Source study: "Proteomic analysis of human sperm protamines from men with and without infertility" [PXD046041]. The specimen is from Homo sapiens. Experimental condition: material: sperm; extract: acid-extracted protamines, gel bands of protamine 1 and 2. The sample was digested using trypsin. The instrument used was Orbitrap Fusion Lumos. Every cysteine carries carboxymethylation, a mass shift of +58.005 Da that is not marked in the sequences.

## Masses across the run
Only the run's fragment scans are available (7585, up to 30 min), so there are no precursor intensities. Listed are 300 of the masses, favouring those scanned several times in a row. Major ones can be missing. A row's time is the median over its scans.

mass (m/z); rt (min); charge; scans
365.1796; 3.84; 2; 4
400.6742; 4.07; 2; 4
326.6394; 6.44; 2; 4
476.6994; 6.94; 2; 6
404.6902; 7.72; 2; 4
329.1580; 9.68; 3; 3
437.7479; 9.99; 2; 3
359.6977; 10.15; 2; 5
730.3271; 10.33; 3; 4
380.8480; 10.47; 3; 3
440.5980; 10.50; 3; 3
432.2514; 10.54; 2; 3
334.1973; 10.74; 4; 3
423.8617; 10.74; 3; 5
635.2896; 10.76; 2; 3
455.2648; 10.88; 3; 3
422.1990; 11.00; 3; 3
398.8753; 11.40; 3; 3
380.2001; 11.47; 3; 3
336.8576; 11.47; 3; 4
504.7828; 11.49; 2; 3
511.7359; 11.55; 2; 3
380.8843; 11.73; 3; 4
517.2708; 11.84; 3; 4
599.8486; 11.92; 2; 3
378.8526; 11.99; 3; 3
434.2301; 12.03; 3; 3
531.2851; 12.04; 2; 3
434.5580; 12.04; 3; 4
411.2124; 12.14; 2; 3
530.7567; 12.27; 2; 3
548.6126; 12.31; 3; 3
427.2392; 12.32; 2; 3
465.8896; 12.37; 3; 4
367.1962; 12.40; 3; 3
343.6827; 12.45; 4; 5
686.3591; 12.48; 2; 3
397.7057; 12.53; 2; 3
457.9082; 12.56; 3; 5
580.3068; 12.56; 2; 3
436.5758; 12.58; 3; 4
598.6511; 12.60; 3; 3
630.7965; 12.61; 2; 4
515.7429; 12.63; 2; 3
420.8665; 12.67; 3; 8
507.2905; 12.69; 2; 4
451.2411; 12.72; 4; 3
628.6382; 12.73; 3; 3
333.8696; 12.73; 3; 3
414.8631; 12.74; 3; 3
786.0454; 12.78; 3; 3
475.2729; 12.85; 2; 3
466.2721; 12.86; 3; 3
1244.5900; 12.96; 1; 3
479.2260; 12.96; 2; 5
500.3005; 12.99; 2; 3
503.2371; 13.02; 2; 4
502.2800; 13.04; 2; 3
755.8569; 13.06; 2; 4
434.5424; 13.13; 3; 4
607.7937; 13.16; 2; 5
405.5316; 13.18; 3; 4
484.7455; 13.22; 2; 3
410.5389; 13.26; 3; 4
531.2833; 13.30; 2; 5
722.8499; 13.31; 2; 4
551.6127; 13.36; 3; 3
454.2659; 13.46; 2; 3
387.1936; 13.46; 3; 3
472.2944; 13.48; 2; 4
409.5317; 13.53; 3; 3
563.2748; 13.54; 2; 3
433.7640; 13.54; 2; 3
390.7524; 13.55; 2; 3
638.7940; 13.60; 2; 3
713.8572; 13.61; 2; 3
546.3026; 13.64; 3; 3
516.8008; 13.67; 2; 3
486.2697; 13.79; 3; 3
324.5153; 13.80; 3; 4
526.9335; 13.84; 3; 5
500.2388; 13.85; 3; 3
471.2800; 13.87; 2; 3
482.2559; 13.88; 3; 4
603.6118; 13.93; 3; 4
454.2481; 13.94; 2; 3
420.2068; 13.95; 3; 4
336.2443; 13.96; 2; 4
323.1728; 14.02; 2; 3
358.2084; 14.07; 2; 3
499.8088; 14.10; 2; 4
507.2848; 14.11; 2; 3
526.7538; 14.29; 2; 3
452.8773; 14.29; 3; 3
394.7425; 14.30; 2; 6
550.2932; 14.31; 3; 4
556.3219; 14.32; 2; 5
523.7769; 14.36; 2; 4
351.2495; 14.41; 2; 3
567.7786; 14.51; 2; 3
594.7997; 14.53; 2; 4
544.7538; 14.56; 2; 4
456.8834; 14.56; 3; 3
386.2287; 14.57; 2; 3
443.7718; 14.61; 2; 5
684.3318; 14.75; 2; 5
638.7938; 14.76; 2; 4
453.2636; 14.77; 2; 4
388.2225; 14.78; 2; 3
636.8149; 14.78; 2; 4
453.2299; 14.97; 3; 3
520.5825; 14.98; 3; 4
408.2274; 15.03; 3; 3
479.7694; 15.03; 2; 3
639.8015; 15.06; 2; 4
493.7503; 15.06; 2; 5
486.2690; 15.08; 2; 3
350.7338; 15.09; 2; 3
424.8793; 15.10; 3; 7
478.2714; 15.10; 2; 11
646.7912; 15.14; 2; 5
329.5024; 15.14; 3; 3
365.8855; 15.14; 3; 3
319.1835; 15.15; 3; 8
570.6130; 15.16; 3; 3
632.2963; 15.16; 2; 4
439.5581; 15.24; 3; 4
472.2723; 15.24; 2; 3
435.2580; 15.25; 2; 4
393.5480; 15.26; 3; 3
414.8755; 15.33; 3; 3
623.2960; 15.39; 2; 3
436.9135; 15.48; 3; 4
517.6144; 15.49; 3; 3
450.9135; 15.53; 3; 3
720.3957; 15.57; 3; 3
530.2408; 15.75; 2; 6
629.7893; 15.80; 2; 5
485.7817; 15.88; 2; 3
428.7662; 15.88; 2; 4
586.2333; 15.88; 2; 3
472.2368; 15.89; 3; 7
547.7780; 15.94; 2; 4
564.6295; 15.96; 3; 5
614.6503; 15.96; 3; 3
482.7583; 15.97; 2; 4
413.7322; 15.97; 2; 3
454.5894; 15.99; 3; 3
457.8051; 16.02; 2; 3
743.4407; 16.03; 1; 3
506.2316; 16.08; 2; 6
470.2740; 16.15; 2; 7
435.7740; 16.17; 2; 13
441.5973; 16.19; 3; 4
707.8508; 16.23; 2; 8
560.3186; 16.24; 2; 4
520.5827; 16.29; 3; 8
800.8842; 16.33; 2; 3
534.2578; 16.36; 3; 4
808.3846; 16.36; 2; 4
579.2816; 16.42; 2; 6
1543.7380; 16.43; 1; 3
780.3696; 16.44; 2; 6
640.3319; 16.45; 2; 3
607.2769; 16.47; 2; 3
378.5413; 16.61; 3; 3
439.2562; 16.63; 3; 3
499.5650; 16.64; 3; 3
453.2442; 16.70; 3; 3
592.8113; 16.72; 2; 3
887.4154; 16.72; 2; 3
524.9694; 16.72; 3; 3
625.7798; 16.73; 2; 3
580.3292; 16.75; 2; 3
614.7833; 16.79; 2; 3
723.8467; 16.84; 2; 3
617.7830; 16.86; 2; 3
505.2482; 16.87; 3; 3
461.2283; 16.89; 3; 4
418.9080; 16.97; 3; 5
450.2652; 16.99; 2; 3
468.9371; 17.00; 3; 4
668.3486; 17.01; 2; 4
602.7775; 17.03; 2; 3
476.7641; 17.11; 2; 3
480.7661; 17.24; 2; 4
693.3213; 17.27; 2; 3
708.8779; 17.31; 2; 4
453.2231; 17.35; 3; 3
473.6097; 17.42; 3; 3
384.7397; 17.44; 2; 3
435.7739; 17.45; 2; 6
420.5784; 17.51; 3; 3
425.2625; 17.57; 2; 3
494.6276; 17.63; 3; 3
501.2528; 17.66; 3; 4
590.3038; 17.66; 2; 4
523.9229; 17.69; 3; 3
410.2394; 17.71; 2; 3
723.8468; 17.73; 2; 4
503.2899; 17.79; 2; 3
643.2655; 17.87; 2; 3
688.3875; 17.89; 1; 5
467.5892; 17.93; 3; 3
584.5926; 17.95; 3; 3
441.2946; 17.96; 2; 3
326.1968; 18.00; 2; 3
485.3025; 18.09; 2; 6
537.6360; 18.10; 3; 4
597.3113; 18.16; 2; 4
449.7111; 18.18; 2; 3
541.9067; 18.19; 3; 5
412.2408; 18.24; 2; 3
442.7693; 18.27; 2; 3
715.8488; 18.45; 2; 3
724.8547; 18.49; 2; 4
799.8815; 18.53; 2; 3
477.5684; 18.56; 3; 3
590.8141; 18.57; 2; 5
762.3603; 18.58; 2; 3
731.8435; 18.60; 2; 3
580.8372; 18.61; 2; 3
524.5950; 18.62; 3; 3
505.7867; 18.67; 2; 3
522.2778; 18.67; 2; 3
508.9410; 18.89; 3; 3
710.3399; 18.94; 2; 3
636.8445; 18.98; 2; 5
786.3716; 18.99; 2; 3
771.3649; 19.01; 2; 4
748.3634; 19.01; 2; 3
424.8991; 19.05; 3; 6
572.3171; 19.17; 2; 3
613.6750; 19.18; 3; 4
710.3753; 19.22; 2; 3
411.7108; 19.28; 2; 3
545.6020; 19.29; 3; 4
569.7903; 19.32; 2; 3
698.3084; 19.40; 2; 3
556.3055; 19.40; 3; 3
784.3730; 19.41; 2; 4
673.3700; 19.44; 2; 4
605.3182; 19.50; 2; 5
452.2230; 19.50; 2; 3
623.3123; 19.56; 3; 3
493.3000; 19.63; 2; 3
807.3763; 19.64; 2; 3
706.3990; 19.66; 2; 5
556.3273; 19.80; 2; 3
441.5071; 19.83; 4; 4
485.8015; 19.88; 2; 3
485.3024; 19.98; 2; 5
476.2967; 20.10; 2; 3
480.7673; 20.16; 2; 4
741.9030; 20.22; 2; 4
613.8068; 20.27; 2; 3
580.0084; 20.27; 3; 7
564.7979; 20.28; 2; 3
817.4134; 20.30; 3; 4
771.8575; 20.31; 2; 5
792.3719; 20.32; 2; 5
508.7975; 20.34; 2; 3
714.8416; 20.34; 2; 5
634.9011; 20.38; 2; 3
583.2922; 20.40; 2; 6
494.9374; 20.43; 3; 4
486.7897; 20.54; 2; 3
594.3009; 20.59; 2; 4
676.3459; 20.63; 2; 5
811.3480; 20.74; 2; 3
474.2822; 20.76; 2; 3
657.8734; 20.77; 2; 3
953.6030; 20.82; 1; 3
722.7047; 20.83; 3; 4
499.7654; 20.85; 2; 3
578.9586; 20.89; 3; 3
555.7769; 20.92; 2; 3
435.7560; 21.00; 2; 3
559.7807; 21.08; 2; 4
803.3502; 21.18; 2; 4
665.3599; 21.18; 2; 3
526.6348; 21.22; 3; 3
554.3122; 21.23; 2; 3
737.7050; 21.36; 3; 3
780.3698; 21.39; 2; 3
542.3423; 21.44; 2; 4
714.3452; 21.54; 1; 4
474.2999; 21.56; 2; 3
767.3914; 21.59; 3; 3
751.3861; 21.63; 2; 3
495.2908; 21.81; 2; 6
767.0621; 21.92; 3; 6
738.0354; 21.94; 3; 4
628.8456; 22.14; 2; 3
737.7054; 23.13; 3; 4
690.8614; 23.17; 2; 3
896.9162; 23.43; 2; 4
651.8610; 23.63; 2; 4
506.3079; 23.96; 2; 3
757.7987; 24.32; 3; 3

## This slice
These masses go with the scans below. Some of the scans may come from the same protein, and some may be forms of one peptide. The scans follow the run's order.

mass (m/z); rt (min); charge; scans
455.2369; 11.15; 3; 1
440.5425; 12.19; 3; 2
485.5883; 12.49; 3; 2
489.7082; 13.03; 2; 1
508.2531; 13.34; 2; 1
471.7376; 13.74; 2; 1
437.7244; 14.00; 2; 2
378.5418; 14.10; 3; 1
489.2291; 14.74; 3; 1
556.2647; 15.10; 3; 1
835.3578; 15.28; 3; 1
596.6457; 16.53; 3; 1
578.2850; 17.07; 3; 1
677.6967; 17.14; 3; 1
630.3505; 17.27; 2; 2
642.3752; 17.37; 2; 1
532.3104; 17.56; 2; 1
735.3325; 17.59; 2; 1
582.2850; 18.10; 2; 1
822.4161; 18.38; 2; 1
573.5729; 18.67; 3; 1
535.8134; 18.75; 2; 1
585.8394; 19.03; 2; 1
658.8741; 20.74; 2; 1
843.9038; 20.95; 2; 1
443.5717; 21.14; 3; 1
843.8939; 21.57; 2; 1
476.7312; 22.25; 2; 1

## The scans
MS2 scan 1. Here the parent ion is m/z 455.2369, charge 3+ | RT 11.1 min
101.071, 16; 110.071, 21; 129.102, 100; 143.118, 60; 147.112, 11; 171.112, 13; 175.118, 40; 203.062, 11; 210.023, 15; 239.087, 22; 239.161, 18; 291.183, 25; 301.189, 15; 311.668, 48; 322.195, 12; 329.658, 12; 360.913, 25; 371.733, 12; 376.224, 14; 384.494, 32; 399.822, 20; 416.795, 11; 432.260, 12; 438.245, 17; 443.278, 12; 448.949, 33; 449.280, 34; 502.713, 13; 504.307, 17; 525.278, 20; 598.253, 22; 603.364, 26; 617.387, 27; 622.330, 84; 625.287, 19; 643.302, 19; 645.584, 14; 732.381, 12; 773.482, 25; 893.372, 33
Fragment matches: y1+ (147.11); y3+ (301.19); y4+ (438.25); y5+ (525.28); y6+ (622.33); y6++ (311.67); b6+ (643.30); y1-H2O+ (129.10); b6-H2O+ (625.29); imm(Q) (101.07); imm(H) (110.07)
Proposed peptides:
1) DSQKPSVPSHGPK | firm, 99%

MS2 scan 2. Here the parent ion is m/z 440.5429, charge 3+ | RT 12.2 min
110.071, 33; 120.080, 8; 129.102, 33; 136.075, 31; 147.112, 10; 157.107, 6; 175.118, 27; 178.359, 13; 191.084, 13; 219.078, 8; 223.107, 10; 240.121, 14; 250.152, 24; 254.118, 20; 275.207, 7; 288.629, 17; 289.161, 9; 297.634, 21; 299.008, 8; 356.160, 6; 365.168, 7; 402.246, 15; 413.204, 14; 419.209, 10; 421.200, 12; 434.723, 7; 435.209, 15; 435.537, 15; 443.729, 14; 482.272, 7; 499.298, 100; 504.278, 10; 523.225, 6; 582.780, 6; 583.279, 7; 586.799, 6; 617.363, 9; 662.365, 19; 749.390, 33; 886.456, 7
Fragment matches: y1+ (175.12); y2+ (289.16); y3+ (402.25); y4+ (499.30); y4++ (250.15); y5+ (662.37); y6+ (749.39); y7+ (886.46); y7++ (443.73); y10++ (586.80); b2+ (219.08); y1-H2O+ (157.11); y4-NH3+ (482.27); y7-H2O++ (434.72); y7-NH3++ (435.21); a2+ (191.08); parent-CH4SO+++ (419.21); imm(H) (110.07); imm(Y) (136.08)
Proposed peptides:
1) M(+15.99)ASQHSYPLNR | firm, 99%

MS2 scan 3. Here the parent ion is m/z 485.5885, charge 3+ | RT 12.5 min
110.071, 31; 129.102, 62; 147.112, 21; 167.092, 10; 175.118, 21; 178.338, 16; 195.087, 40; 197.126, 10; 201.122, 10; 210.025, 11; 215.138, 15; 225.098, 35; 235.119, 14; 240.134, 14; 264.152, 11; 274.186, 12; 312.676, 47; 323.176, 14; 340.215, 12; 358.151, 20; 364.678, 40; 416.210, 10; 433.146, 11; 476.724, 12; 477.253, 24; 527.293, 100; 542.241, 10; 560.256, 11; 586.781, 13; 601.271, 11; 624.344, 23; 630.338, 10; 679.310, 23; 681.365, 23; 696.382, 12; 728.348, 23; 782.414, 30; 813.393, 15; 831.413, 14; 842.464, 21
Fragment matches: y1+ (175.12); y5+ (527.29); y5++ (264.15); y6+ (624.34); y6++ (312.68); y7+ (681.37); y8+ (782.41); b2+ (225.10); b5+ (560.26); b8+ (831.41); b8++ (416.21); b5-H2O+ (542.24); b8-H2O+ (813.39); internal-TI-H2O (197.13); internal-TI (215.14); internal-HP (235.12); imm(H) (110.07)
Proposed peptides:
1) SHPHTITGPPSAPR | firm, 99%

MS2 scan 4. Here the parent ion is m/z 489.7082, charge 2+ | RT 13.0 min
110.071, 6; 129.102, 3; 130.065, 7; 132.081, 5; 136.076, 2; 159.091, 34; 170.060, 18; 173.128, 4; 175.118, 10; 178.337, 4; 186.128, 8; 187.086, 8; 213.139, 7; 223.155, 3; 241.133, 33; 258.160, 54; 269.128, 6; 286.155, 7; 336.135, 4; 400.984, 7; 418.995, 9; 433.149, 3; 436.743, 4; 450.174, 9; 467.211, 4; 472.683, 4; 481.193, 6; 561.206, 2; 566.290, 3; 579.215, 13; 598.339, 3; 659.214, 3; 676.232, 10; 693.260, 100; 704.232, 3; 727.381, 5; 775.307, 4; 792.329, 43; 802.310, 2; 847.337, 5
Fragment matches: y1+ (175.12); y2+ (336.14); y3+ (450.17); y4+ (579.22); y5+ (693.26); y6+ (792.33); b2+ (286.16); y3-NH3+ (433.15); y4-H2O+ (561.21); y5-NH3+ (676.23); y6-NH3+ (775.31); a2+ (258.16); parent-NH3++ (481.19); imm(W) (159.09)
Proposed peptides:
1) WVNENCR | firm, 99%

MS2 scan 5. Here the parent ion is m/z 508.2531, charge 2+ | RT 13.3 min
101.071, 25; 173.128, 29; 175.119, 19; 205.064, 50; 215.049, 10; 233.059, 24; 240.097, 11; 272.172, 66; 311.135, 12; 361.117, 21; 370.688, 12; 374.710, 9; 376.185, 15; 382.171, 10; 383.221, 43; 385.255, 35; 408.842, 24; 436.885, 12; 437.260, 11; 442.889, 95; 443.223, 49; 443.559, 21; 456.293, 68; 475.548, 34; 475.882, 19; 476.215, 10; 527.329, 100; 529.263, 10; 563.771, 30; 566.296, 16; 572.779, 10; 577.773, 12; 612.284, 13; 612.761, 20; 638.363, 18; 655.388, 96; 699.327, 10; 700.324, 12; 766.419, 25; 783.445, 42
Fragment matches: y1+ (175.12); y2+ (272.17); y3+ (385.26); y4+ (456.29); y5+ (527.33); y6+ (655.39); y7+ (783.45); b2+ (233.06); b3+ (361.12); y6-NH3+ (638.36); y7-NH3+ (766.42); b2-H2O+ (215.05); a2+ (205.06); imm(Q) (101.07)
Proposed peptides:
1) CAQQAALPR | firm, 99%

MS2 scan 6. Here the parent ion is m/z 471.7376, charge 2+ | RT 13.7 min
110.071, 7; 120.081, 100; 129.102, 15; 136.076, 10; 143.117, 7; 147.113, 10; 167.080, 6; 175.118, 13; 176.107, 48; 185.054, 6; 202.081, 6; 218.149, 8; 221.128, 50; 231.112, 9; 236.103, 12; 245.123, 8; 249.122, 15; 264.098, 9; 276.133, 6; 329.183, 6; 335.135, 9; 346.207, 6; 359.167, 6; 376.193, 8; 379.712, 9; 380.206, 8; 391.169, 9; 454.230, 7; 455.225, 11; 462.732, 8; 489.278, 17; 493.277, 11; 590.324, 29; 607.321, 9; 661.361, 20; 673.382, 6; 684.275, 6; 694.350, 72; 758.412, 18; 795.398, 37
Fragment matches: y1+ (147.11); y2+ (218.15); y3+ (346.21); y4+ (493.28); y5+ (607.32); y6+ (694.35); y7+ (795.40); b2+ (249.12); y1-H2O+ (129.10); y3-NH3+ (329.18); b2-H2O+ (231.11); a2+ (221.13); parent-H2O++ (462.73); internal-SN (202.08); internal-FQ (276.13); imm(F) (120.08)
Proposed peptides:
1) FTSNFQAK | firm, 99%

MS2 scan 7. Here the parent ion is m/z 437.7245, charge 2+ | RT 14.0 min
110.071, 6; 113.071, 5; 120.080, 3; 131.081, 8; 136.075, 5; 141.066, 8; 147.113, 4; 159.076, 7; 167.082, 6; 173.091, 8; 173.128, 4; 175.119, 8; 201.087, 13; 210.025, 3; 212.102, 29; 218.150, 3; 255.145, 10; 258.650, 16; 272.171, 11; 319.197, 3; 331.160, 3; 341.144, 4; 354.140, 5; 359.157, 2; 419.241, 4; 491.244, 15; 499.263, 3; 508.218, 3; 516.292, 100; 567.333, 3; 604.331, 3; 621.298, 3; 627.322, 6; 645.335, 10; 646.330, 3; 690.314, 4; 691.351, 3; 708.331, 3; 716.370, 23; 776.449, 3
Fragment matches: y1+ (175.12); y2+ (272.17); y3+ (419.24); y4+ (516.29); y4++ (258.65); y5+ (645.34); y6+ (716.37); b2+ (159.08); b4+ (359.16); y2-NH3+ (255.15); y4-NH3+ (499.26); y5-H2O+ (627.32); b2-H2O+ (141.07); b3-H2O+ (212.10); b4-H2O+ (341.14); a2+ (131.08); a4+ (331.16); internal-TA (173.09); internal-AE (201.09); imm(F) (120.08)
Proposed peptides:
1) GTAEPFPR | firm, 99%
Probably mixed in: SEHPGLSIGDTAK/3 at m/z 437.89, with y1+ (147.11); y2+ (218.15); y3+ (319.20); b3+ (354.14); y5+ (491.24); b5+ (508.22); y6+ (604.33); b6+ (621.30); b7+ (708.33)

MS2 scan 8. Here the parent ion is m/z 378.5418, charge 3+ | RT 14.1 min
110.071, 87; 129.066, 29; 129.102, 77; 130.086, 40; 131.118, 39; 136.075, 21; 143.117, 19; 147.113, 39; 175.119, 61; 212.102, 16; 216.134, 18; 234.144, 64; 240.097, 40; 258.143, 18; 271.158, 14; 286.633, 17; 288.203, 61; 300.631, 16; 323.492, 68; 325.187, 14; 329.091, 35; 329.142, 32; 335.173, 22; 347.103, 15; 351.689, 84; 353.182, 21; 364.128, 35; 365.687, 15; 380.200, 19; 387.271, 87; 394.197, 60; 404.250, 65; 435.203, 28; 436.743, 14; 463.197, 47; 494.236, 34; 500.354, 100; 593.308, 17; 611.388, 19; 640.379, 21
Fragment matches: no assignments
Proposed peptides: not identified

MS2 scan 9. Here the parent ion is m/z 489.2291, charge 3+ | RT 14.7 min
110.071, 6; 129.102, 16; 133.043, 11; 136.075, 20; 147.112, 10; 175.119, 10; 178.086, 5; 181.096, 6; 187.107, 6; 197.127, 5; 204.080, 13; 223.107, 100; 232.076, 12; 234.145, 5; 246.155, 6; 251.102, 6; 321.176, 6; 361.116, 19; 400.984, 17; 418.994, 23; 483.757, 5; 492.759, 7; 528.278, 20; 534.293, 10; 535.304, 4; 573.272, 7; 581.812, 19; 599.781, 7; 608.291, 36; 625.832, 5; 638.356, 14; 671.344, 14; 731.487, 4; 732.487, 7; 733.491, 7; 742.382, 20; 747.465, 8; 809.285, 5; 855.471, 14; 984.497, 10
Fragment matches: no assignments
Proposed peptides: not identified

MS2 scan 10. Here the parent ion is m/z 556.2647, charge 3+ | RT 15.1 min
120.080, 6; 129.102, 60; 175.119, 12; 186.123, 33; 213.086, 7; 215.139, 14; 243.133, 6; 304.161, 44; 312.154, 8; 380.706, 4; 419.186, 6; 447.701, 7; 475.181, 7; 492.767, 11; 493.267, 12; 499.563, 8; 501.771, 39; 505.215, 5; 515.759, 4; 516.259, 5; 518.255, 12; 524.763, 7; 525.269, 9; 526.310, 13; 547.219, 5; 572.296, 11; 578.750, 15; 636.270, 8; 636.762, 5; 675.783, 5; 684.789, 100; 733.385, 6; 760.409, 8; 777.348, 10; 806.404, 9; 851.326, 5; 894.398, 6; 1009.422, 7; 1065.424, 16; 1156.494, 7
Fragment matches: y1+ (175.12); y2+ (304.16); y3+ (419.19); y4+ (518.26); y6+ (733.39); y7+ (894.40); y7++ (447.70); y8+ (1009.42); y8++ (505.22); y9+ (1156.49); y9++ (578.75); y10++ (636.27); y11++ (684.79); y12+++ (499.56); y13++ (777.35); y11-H2O++ (675.78); internal-GK (186.12); internal-PD (213.09); internal-PDFD (475.18); imm(F) (120.08)
Proposed peptides:
1) LGKPDFDCSKVDER | firm, 99%

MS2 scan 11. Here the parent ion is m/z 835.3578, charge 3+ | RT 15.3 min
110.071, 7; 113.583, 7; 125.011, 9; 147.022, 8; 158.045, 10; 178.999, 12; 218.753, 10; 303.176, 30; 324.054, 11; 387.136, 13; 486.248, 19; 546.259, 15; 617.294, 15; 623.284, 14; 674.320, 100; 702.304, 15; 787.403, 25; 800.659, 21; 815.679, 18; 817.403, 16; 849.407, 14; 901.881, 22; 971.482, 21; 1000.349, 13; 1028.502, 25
Fragment matches: y2+ (303.18); y4+ (546.26); y5+ (617.29); y6+ (674.32); y7+ (787.40); y9+ (971.48); y9++ (486.25); y10+ (1028.50); y17++ (901.88); b8+ (702.30)
Proposed peptides:
1) ATSGEGAQPCQGTDDGPSLGAQDQR | good, 90%

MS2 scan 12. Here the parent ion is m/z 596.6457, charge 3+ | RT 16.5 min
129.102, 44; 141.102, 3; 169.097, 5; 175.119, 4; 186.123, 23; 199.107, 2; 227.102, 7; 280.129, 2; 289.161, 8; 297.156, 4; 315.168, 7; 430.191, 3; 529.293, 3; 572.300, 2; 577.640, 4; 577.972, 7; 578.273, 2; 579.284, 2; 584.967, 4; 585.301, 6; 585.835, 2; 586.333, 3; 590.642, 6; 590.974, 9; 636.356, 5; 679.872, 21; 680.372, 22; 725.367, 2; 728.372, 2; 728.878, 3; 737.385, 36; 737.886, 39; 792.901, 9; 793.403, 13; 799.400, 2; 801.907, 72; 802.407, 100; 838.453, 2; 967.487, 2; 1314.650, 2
Fragment matches: y1+ (175.12); y2+ (289.16); y8++ (529.29); y9++ (585.84); y10++ (636.36); y11++ (679.87); y12++ (737.39); y13++ (801.91); y14+++ (577.64); b2+ (186.12); b3+ (315.17); b4+ (430.19); y6-NH3+ (799.40); y12-NH3++ (728.88); y13-H2O++ (792.90); b2-NH3+ (169.10); b3-H2O+ (297.16); parent-H2O+++ (590.64); parent-NH3+++ (590.97); y14+++ isotope (577.97); y9++ isotope (586.33); y11++ isotope (680.37); y12++ isotope (737.89); y13-H2O++ isotope (793.40); y13++ isotope (802.41)
Proposed peptides:
1) GKEDSTLQLLREENR | firm, 99%

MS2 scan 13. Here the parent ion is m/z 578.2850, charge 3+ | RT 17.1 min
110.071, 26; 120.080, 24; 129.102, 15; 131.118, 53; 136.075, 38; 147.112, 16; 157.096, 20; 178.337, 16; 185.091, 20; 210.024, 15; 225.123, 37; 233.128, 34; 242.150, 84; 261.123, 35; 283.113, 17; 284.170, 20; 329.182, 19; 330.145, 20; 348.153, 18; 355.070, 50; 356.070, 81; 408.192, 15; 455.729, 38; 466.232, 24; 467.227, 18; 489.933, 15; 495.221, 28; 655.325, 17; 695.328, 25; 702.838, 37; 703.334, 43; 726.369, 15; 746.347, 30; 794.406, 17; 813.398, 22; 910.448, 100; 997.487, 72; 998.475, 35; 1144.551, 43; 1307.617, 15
Fragment matches: y1+ (147.11); y2+ (284.17); y5+ (655.33); y6+ (726.37); y7+ (813.40); y8+ (910.45); y8++ (455.73); y9+ (997.49); y10+ (1144.55); y11+ (1307.62); y12++ (702.84); y13++ (746.35); b2+ (242.15); b3+ (329.18); y1-H2O+ (129.10); b2-NH3+ (225.12); internal-SP-CO (157.10); internal-SP (185.09); internal-PY-CO (233.13); internal-PY (261.12); internal-SPY-H2O (330.15); internal-SPY (348.15); internal-PYF (408.19); internal-SPYF (495.22); imm(H) (110.07); imm(F) (120.08); imm(Y) (136.08); y12++ isotope (703.33)
Proposed peptides:
1) LQSPYFSPSASFHHK | firm, 99%

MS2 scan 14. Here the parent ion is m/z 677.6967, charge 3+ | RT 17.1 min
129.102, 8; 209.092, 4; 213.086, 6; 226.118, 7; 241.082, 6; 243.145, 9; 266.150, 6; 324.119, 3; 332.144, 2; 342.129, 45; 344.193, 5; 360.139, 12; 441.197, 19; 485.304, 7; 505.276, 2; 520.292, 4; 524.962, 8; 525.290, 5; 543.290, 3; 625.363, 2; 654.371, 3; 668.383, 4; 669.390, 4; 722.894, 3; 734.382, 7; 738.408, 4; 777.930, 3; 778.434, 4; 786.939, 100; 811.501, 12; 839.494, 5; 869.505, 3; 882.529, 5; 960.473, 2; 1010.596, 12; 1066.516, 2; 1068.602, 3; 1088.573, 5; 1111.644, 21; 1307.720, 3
Fragment matches: y5+ (485.30); y8+ (839.49); y11+ (1068.60); y14+ (1307.72); y14++ (654.37); y16++ (738.41); y17++ (786.94); b3+ (360.14); y1-H2O+ (129.10); y17-H2O++ (777.93); y17-NH3++ (778.43); b2-H2O+ (241.08); b3-H2O+ (342.13); b4-H2O+ (441.20); a3+ (332.14); internal-PPA (266.15); internal-PPAPAA (505.28)
Proposed peptides:
1) (+42.01)-SETVPPAPAASAAPEKPLAGK | good, 90%
Probably mixed in: NKTGAAPIIDVVR/2 at m/z 677.40, with b2+ (243.15); b3+ (344.19); b6+ (543.29); y7+ (811.50); y10+ (1010.60); y11+ (1111.64)

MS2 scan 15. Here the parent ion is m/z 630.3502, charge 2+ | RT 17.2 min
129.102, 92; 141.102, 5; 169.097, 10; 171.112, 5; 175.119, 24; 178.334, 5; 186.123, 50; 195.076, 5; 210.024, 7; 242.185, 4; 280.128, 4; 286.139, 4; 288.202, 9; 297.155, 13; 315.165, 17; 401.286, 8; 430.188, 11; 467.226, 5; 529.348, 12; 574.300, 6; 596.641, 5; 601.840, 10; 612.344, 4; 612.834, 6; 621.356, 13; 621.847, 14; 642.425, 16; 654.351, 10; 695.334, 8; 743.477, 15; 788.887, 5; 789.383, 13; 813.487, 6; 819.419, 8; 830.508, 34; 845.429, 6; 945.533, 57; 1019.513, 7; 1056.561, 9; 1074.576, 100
Relative to scan 12, the neutral mass is about 528.23 Da lighter. Shared peaks include scan 12's b2+, b3+, b4+ and y1+.
Fragment matches: y1+ (175.12); y2+ (288.20); y3+ (401.29); y4+ (529.35); y5+ (642.43); y6+ (743.48); y7+ (830.51); y8+ (945.53); y9+ (1074.58); y10++ (601.84); b2+ (186.12); b3+ (315.17); b4+ (430.19); y7-NH3+ (813.49); y9-H2O+ (1056.56); b2-NH3+ (169.10); b3-H2O+ (297.16)
Proposed peptides:
1) GKEDSTLQLLR | firm, 99%

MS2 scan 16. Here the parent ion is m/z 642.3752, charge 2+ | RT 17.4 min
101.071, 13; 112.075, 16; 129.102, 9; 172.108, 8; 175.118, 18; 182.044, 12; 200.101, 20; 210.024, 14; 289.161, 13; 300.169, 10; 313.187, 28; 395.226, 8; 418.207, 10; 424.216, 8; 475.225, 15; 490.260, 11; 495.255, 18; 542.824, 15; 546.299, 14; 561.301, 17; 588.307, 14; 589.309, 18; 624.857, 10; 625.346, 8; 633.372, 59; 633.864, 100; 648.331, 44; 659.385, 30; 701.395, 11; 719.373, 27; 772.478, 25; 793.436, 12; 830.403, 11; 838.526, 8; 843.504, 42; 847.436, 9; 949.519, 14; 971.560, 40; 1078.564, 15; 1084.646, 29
Fragment matches: y1+ (175.12); y2+ (289.16); y3+ (418.21); y4+ (546.30); y5+ (659.39); y6+ (772.48); y7+ (843.50); y8+ (971.56); y9+ (1084.65); y9++ (542.82); b2+ (200.10); b3+ (313.19); b4-NH3+ (424.22); b5-NH3+ (495.26); a1+ (101.07); a2+ (172.11); parent-H2O++ (633.37); parent-NH3++ (633.86)
Proposed peptides:
1) QALQALLKENR | firm, 99%

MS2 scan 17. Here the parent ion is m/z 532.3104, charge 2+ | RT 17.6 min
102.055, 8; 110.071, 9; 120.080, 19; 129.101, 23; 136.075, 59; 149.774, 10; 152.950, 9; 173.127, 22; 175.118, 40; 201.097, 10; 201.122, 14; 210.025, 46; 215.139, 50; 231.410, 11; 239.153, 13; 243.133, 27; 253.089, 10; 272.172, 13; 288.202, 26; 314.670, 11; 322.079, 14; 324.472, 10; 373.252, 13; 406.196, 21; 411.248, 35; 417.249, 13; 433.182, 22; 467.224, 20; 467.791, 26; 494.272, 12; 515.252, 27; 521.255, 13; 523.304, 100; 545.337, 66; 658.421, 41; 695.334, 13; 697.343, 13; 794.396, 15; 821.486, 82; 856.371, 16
Fragment matches: y1+ (175.12); y2+ (288.20); y3+ (417.25); y4+ (545.34); y5+ (658.42); y6+ (821.49); y6++ (411.25); y7++ (467.79); b2+ (243.13); b3+ (406.20); a1+ (102.06); a2+ (215.14); parent-H2O++ (523.30); imm(Y) (136.08)
Proposed peptides:
1) ELYLKELR | firm, 99%

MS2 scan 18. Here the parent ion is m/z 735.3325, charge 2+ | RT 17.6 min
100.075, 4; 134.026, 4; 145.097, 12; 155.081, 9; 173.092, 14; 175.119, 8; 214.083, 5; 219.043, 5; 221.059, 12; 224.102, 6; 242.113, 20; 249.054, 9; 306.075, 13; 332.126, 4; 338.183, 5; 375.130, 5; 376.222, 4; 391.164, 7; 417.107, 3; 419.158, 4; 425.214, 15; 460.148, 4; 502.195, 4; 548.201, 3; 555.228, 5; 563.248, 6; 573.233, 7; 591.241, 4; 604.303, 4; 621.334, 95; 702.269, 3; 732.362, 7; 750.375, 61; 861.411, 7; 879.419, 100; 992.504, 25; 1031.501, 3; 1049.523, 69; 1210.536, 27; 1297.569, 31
Fragment matches: y1+ (175.12); y2+ (338.18); y3+ (425.21); y5+ (621.33); y6+ (750.38); y7+ (879.42); y8+ (992.50); y9+ (1049.52); y10+ (1210.54); y11+ (1297.57); b2+ (173.09); b6+ (591.24); y5-NH3+ (604.30); y6-H2O+ (732.36); y7-H2O+ (861.41); b2-H2O+ (155.08); b3-H2O+ (242.11); b5-H2O+ (460.15); b6-H2O+ (573.23); b7-H2O+ (702.27); a2+ (145.10); a6+ (563.25); internal-CG (219.04); internal-SC-CO (221.06); internal-SC (249.05); internal-SCG (306.08); internal-CGL (332.13); internal-SCGL (419.16)
Proposed peptides:
1) ATSCGLEEPVSYR | firm, 99%

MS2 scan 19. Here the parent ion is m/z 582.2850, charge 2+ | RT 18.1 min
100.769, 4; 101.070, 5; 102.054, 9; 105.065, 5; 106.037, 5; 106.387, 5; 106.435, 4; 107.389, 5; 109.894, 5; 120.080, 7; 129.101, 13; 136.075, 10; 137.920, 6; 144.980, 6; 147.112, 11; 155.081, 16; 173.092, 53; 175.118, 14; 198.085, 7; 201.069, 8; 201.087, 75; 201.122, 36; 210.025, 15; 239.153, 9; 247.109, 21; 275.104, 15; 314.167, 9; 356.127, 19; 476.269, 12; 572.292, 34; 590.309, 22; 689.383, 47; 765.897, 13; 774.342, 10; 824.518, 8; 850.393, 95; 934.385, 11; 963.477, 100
Fragment matches: y1+ (147.11); y4+ (476.27); y5+ (590.31); y6+ (689.38); y7+ (850.39); y8+ (963.48); b2+ (201.09); b3+ (314.17); y1-H2O+ (129.10); y5-H2O+ (572.29); a2+ (173.09); internal-SL (201.12); internal-LC-CO (247.11); internal-LC (275.10); imm(E) (102.05)
Proposed peptides:
1) AELCVNSLEK | firm, 99%

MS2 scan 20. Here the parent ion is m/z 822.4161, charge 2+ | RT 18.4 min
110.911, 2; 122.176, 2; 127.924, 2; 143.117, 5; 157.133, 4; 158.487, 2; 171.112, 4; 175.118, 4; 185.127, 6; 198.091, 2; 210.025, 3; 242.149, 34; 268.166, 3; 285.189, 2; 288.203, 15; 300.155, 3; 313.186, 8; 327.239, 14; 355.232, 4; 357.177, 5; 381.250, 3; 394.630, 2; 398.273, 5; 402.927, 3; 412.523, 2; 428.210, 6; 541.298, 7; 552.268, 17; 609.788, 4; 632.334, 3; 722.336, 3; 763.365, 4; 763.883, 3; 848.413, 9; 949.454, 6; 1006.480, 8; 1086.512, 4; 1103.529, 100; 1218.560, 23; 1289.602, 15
Fragment matches: y1+ (175.12); y2+ (288.20); y5+ (632.33); y7+ (848.41); y8+ (949.45); y9+ (1006.48); y10+ (1103.53); y10++ (552.27); y11+ (1218.56); y11++ (609.79); y12+ (1289.60); b2+ (185.13); b3+ (242.15); b4+ (355.23); b6+ (541.30); y10-NH3+ (1086.51); a2+ (157.13); a4+ (327.24); internal-GL-CO (143.12); internal-GL (171.11); internal-LAD (300.16); internal-AGLA (313.19); internal-GLAD (357.18)
Proposed peptides:
1) LAGLADPGTSEQTDLR | firm, 99%

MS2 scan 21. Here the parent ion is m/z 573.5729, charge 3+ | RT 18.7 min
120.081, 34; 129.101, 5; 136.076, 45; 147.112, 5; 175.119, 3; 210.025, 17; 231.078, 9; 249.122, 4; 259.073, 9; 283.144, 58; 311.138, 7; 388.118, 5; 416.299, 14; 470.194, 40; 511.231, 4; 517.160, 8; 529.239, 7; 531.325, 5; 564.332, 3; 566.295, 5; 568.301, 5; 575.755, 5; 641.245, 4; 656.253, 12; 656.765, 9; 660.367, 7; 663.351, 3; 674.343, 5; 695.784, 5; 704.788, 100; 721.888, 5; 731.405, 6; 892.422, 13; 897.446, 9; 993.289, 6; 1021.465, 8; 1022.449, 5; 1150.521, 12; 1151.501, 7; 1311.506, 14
Fragment matches: y1+ (147.11); y3+ (416.30); y4+ (531.33); y5+ (660.37); y6+ (731.41); y7+ (892.42); y8+ (1021.47); y8++ (511.23); y9+ (1150.52); y9++ (575.76); y10+ (1311.51); y10++ (656.25); y11++ (704.79); y11+++ (470.19); b2+ (311.14); y1-H2O+ (129.10); y11-H2O++ (695.78); a2+ (283.14); internal-PC-CO (231.08); internal-PC (259.07); internal-PCE (388.12); internal-PCEE (517.16); imm(F) (120.08); imm(Y) (136.08)
Proposed peptides:
1) FYPCEECAEDLRK | firm, 99%

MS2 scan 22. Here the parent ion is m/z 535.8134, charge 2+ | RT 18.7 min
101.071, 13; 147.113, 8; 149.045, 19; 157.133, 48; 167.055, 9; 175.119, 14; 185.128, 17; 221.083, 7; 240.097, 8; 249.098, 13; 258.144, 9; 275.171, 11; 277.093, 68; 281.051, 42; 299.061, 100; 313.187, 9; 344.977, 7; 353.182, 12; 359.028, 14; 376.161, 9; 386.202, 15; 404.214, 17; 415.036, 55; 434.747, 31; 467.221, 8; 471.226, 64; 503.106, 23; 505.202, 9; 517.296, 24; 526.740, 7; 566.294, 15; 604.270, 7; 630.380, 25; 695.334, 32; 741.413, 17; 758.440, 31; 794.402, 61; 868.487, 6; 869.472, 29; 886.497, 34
Fragment matches: y1+ (147.11); y2+ (275.17); y3+ (404.21); y4+ (517.30); y5+ (630.38); y6+ (758.44); y7+ (886.50); b2+ (185.13); b3+ (313.19); y2-NH3+ (258.14); y3-H2O+ (386.20); y6-NH3+ (741.41); y7-H2O+ (868.49); y7-NH3+ (869.47); y7-H2O++ (434.75); a2+ (157.13); imm(Q) (101.07)
Proposed peptides:
1) ALQQLLEQK | firm, 99%

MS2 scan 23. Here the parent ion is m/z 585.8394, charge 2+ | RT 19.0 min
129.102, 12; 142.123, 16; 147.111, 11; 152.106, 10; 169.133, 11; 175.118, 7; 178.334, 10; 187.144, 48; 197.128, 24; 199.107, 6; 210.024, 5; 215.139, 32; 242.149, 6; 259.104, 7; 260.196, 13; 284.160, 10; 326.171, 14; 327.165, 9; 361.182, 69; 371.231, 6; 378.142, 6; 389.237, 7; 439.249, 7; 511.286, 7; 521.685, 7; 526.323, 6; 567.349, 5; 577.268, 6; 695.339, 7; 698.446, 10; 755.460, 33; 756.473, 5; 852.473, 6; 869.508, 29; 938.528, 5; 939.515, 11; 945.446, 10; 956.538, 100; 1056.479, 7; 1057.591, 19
Fragment matches: y1+ (147.11); y2+ (260.20); y3+ (389.24); y6+ (698.45); y7+ (755.46); y8+ (869.51); y9+ (956.54); y10+ (1057.59); b2+ (215.14); y1-H2O+ (129.10); y3-H2O+ (371.23); y5-H2O+ (567.35); y8-NH3+ (852.47); y9-H2O+ (938.53); y9-NH3+ (939.52); b2-H2O+ (197.13); b3-H2O+ (284.16); a2+ (187.14); internal-SNG (259.10); internal-PVE (326.17)
Proposed peptides:
1) LTSNGLPVELK | firm, 99%

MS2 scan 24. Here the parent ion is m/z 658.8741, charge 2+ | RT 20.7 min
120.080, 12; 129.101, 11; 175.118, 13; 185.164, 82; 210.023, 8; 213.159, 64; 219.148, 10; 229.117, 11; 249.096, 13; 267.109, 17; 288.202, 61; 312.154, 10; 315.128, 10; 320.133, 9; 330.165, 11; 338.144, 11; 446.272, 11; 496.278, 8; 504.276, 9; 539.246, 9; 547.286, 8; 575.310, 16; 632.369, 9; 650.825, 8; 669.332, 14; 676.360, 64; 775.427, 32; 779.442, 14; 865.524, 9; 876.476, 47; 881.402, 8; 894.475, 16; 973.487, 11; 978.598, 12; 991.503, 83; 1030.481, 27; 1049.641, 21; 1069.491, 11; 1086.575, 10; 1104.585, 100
Fragment matches: y1+ (175.12); y4+ (446.27); y5+ (575.31); y6+ (676.36); y7+ (775.43); y8+ (876.48); y9+ (991.50); y10+ (1104.59); b2+ (213.16); y9-H2O+ (973.49); y10-H2O+ (1086.58); a2+ (185.16); internal-ID (229.12); internal-IDT-H2O (312.15); internal-IDT (330.17)
Proposed peptides:
1) LVIDTVTEVTAR | firm, 99%

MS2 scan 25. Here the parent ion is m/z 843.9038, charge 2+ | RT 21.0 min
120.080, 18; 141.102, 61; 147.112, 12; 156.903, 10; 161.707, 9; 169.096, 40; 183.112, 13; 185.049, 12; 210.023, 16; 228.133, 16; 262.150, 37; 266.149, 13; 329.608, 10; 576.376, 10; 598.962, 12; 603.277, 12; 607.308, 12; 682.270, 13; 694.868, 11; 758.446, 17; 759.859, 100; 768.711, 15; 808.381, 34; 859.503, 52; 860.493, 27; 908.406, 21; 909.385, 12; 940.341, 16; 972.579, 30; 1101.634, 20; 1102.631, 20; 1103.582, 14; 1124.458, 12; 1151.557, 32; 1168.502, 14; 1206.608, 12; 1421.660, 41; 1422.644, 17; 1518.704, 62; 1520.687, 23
Fragment matches: y2+ (262.15); y8+ (908.41); y13+ (1421.66); y14+ (1518.70); y14++ (759.86); y15++ (808.38); b2+ (169.10); b3+ (266.15); a2+ (141.10)
Proposed peptides:
1) APPPSLTDCIGTVDSR | good, 90%

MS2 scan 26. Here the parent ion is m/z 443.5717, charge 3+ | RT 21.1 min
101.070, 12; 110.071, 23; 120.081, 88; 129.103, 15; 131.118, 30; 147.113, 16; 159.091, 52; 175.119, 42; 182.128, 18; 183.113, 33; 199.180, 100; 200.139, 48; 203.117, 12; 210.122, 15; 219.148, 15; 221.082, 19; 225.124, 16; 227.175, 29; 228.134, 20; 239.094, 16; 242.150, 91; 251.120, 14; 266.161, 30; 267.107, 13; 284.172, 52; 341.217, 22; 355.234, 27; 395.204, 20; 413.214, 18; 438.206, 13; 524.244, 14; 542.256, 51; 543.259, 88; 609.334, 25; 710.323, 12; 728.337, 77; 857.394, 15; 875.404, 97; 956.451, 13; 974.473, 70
Fragment matches: y1+ (147.11); y2+ (284.17); y3+ (413.21); y4+ (542.26); y5+ (728.34); y6+ (875.40); y6++ (438.21); y7+ (974.47); b2+ (227.18); b3+ (355.23); y1-H2O+ (129.10); y2-H2O+ (266.16); y3-H2O+ (395.20); y4-H2O+ (524.24); y5-H2O+ (710.32); y6-H2O+ (857.39); y8-NH3++ (543.26); a2+ (199.18); internal-QV-CO (200.14); internal-QV (228.13); internal-LQ (242.15); internal-EH (267.11); internal-LQV (341.22); imm(Q) (101.07); imm(H) (110.07); imm(F) (120.08); imm(W) (159.09)
Proposed peptides:
1) ILQVFWEEHK | firm, 99%

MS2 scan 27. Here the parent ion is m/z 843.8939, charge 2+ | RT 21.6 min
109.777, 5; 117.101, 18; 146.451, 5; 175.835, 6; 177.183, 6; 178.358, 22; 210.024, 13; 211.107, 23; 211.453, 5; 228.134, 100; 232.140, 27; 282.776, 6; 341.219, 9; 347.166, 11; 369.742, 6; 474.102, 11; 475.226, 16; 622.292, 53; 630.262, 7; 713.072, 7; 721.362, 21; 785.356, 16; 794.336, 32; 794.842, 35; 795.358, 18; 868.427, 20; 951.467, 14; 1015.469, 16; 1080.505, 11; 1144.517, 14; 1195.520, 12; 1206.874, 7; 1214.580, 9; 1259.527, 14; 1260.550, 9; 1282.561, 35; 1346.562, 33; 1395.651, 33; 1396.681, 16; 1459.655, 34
Fragment matches: y2+ (232.14); y3+ (347.17); y4+ (475.23); y5+ (622.29); y6+ (721.36); y7+ (868.43); y8+ (1015.47); y9+ (1144.52); y10+ (1259.53); y10++ (630.26); y11+ (1346.56); y12+ (1459.66); b2+ (228.13); b3+ (341.22); y8-CH4SO+ (951.47); y9-CH4SO+ (1080.51); y11-CH4SO+ (1282.56); y12-CH4SO+ (1395.65); y13-H2O++ (785.36); b2-NH3+ (211.11); b10-NH3+ (1195.52)
Proposed peptides:
1) VQLSDEM(+15.99)FVFQDGR | firm, 99%

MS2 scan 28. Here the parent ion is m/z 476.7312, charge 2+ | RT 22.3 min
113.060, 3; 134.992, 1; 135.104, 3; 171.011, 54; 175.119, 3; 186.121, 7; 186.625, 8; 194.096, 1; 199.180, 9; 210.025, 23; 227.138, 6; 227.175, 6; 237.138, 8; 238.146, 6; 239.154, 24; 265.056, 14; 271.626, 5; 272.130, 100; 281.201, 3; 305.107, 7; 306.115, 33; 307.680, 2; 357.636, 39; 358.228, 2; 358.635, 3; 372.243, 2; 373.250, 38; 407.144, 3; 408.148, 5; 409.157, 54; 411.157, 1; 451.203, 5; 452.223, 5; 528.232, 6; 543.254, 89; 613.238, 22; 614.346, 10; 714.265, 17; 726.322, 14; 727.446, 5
Fragment matches: y1+ (175.12); y3+ (452.22); y4+ (613.24); y5+ (726.32); b2+ (227.14)
Proposed peptides:
1) (+42.01)-ALLCYNR | firm, 99%

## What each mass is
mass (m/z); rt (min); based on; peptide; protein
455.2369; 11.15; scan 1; DSQKPSVPSHGPK; CIMIP3
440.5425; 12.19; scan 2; M(+15.99)ASQHSYPLNR; CBY2
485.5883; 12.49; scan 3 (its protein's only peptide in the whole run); SHPHTITGPPSAPR; TSBP1 (rests on one peptide)
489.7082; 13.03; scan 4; WVNENCR; CBY2
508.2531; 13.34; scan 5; CAQQAALPR; CBY2
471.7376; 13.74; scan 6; FTSNFQAK; TEX55
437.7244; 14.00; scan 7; GTAEPFPR; CBY2
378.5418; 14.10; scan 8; unknown; -
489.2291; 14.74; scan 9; unknown; -
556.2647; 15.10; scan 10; LGKPDFDCSKVDER; GFER
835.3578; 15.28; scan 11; ATSGEGAQPCQGTDDGPSLGAQDQR; CIMIP4
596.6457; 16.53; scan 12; GKEDSTLQLLREENR; CBY2
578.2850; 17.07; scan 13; LQSPYFSPSASFHHK; CBY2
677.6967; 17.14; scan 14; (+42.01)-SETVPPAPAASAAPEKPLAGK; H1-1
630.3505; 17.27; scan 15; GKEDSTLQLLR; CBY2
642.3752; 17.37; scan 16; QALQALLKENR; CBY2
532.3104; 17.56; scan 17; ELYLKELR; CFAP144P1 (or a close relative)
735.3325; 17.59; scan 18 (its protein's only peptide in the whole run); ATSCGLEEPVSYR; SPACA4 (rests on one peptide)
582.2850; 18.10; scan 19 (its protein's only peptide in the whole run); AELCVNSLEK; CTSH (rests on one peptide)
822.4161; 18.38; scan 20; LAGLADPGTSEQTDLR; TEX55
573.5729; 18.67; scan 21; FYPCEECAEDLRK; GFER
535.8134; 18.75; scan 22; ALQQLLEQK; CBY2
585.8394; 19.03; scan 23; LTSNGLPVELK; LRRC18
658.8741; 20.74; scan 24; LVIDTVTEVTAR; CBY2
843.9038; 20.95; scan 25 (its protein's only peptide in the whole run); APPPSLTDCIGTVDSR; CHMP5 (rests on one peptide)
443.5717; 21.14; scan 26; ILQVFWEEHK; CBY2
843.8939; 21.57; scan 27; VQLSDEM(+15.99)FVFQDGR; CBY2
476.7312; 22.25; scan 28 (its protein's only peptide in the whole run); (+42.01)-ALLCYNR; CHORDC1 (rests on one peptide)

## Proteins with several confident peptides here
- Scans 2, 4, 5, 7, 12, 13, 15, 16, 22, 24, 26 and 27: 12 peptides of Protein chibby homolog 2 (CBY2, Q8NA61). These scans cover residues 54-61, 71-79, 84-94, 121-156, 195-204, 241-264, 364-374 and 412-423 of its 448 residues.
- Scans 6 and 20: 2 peptides of Testis-specific expressed protein 55 (TEX55, Q96M34). These scans cover residues 278-293 and 428-435 of its 536 residues.
- Scans 10 and 21: 2 peptides of FAD-linked sulfhydryl oxidase ALR (GFER, P55789). These scans cover residues 139-151 and 181-194 of its 205 residues.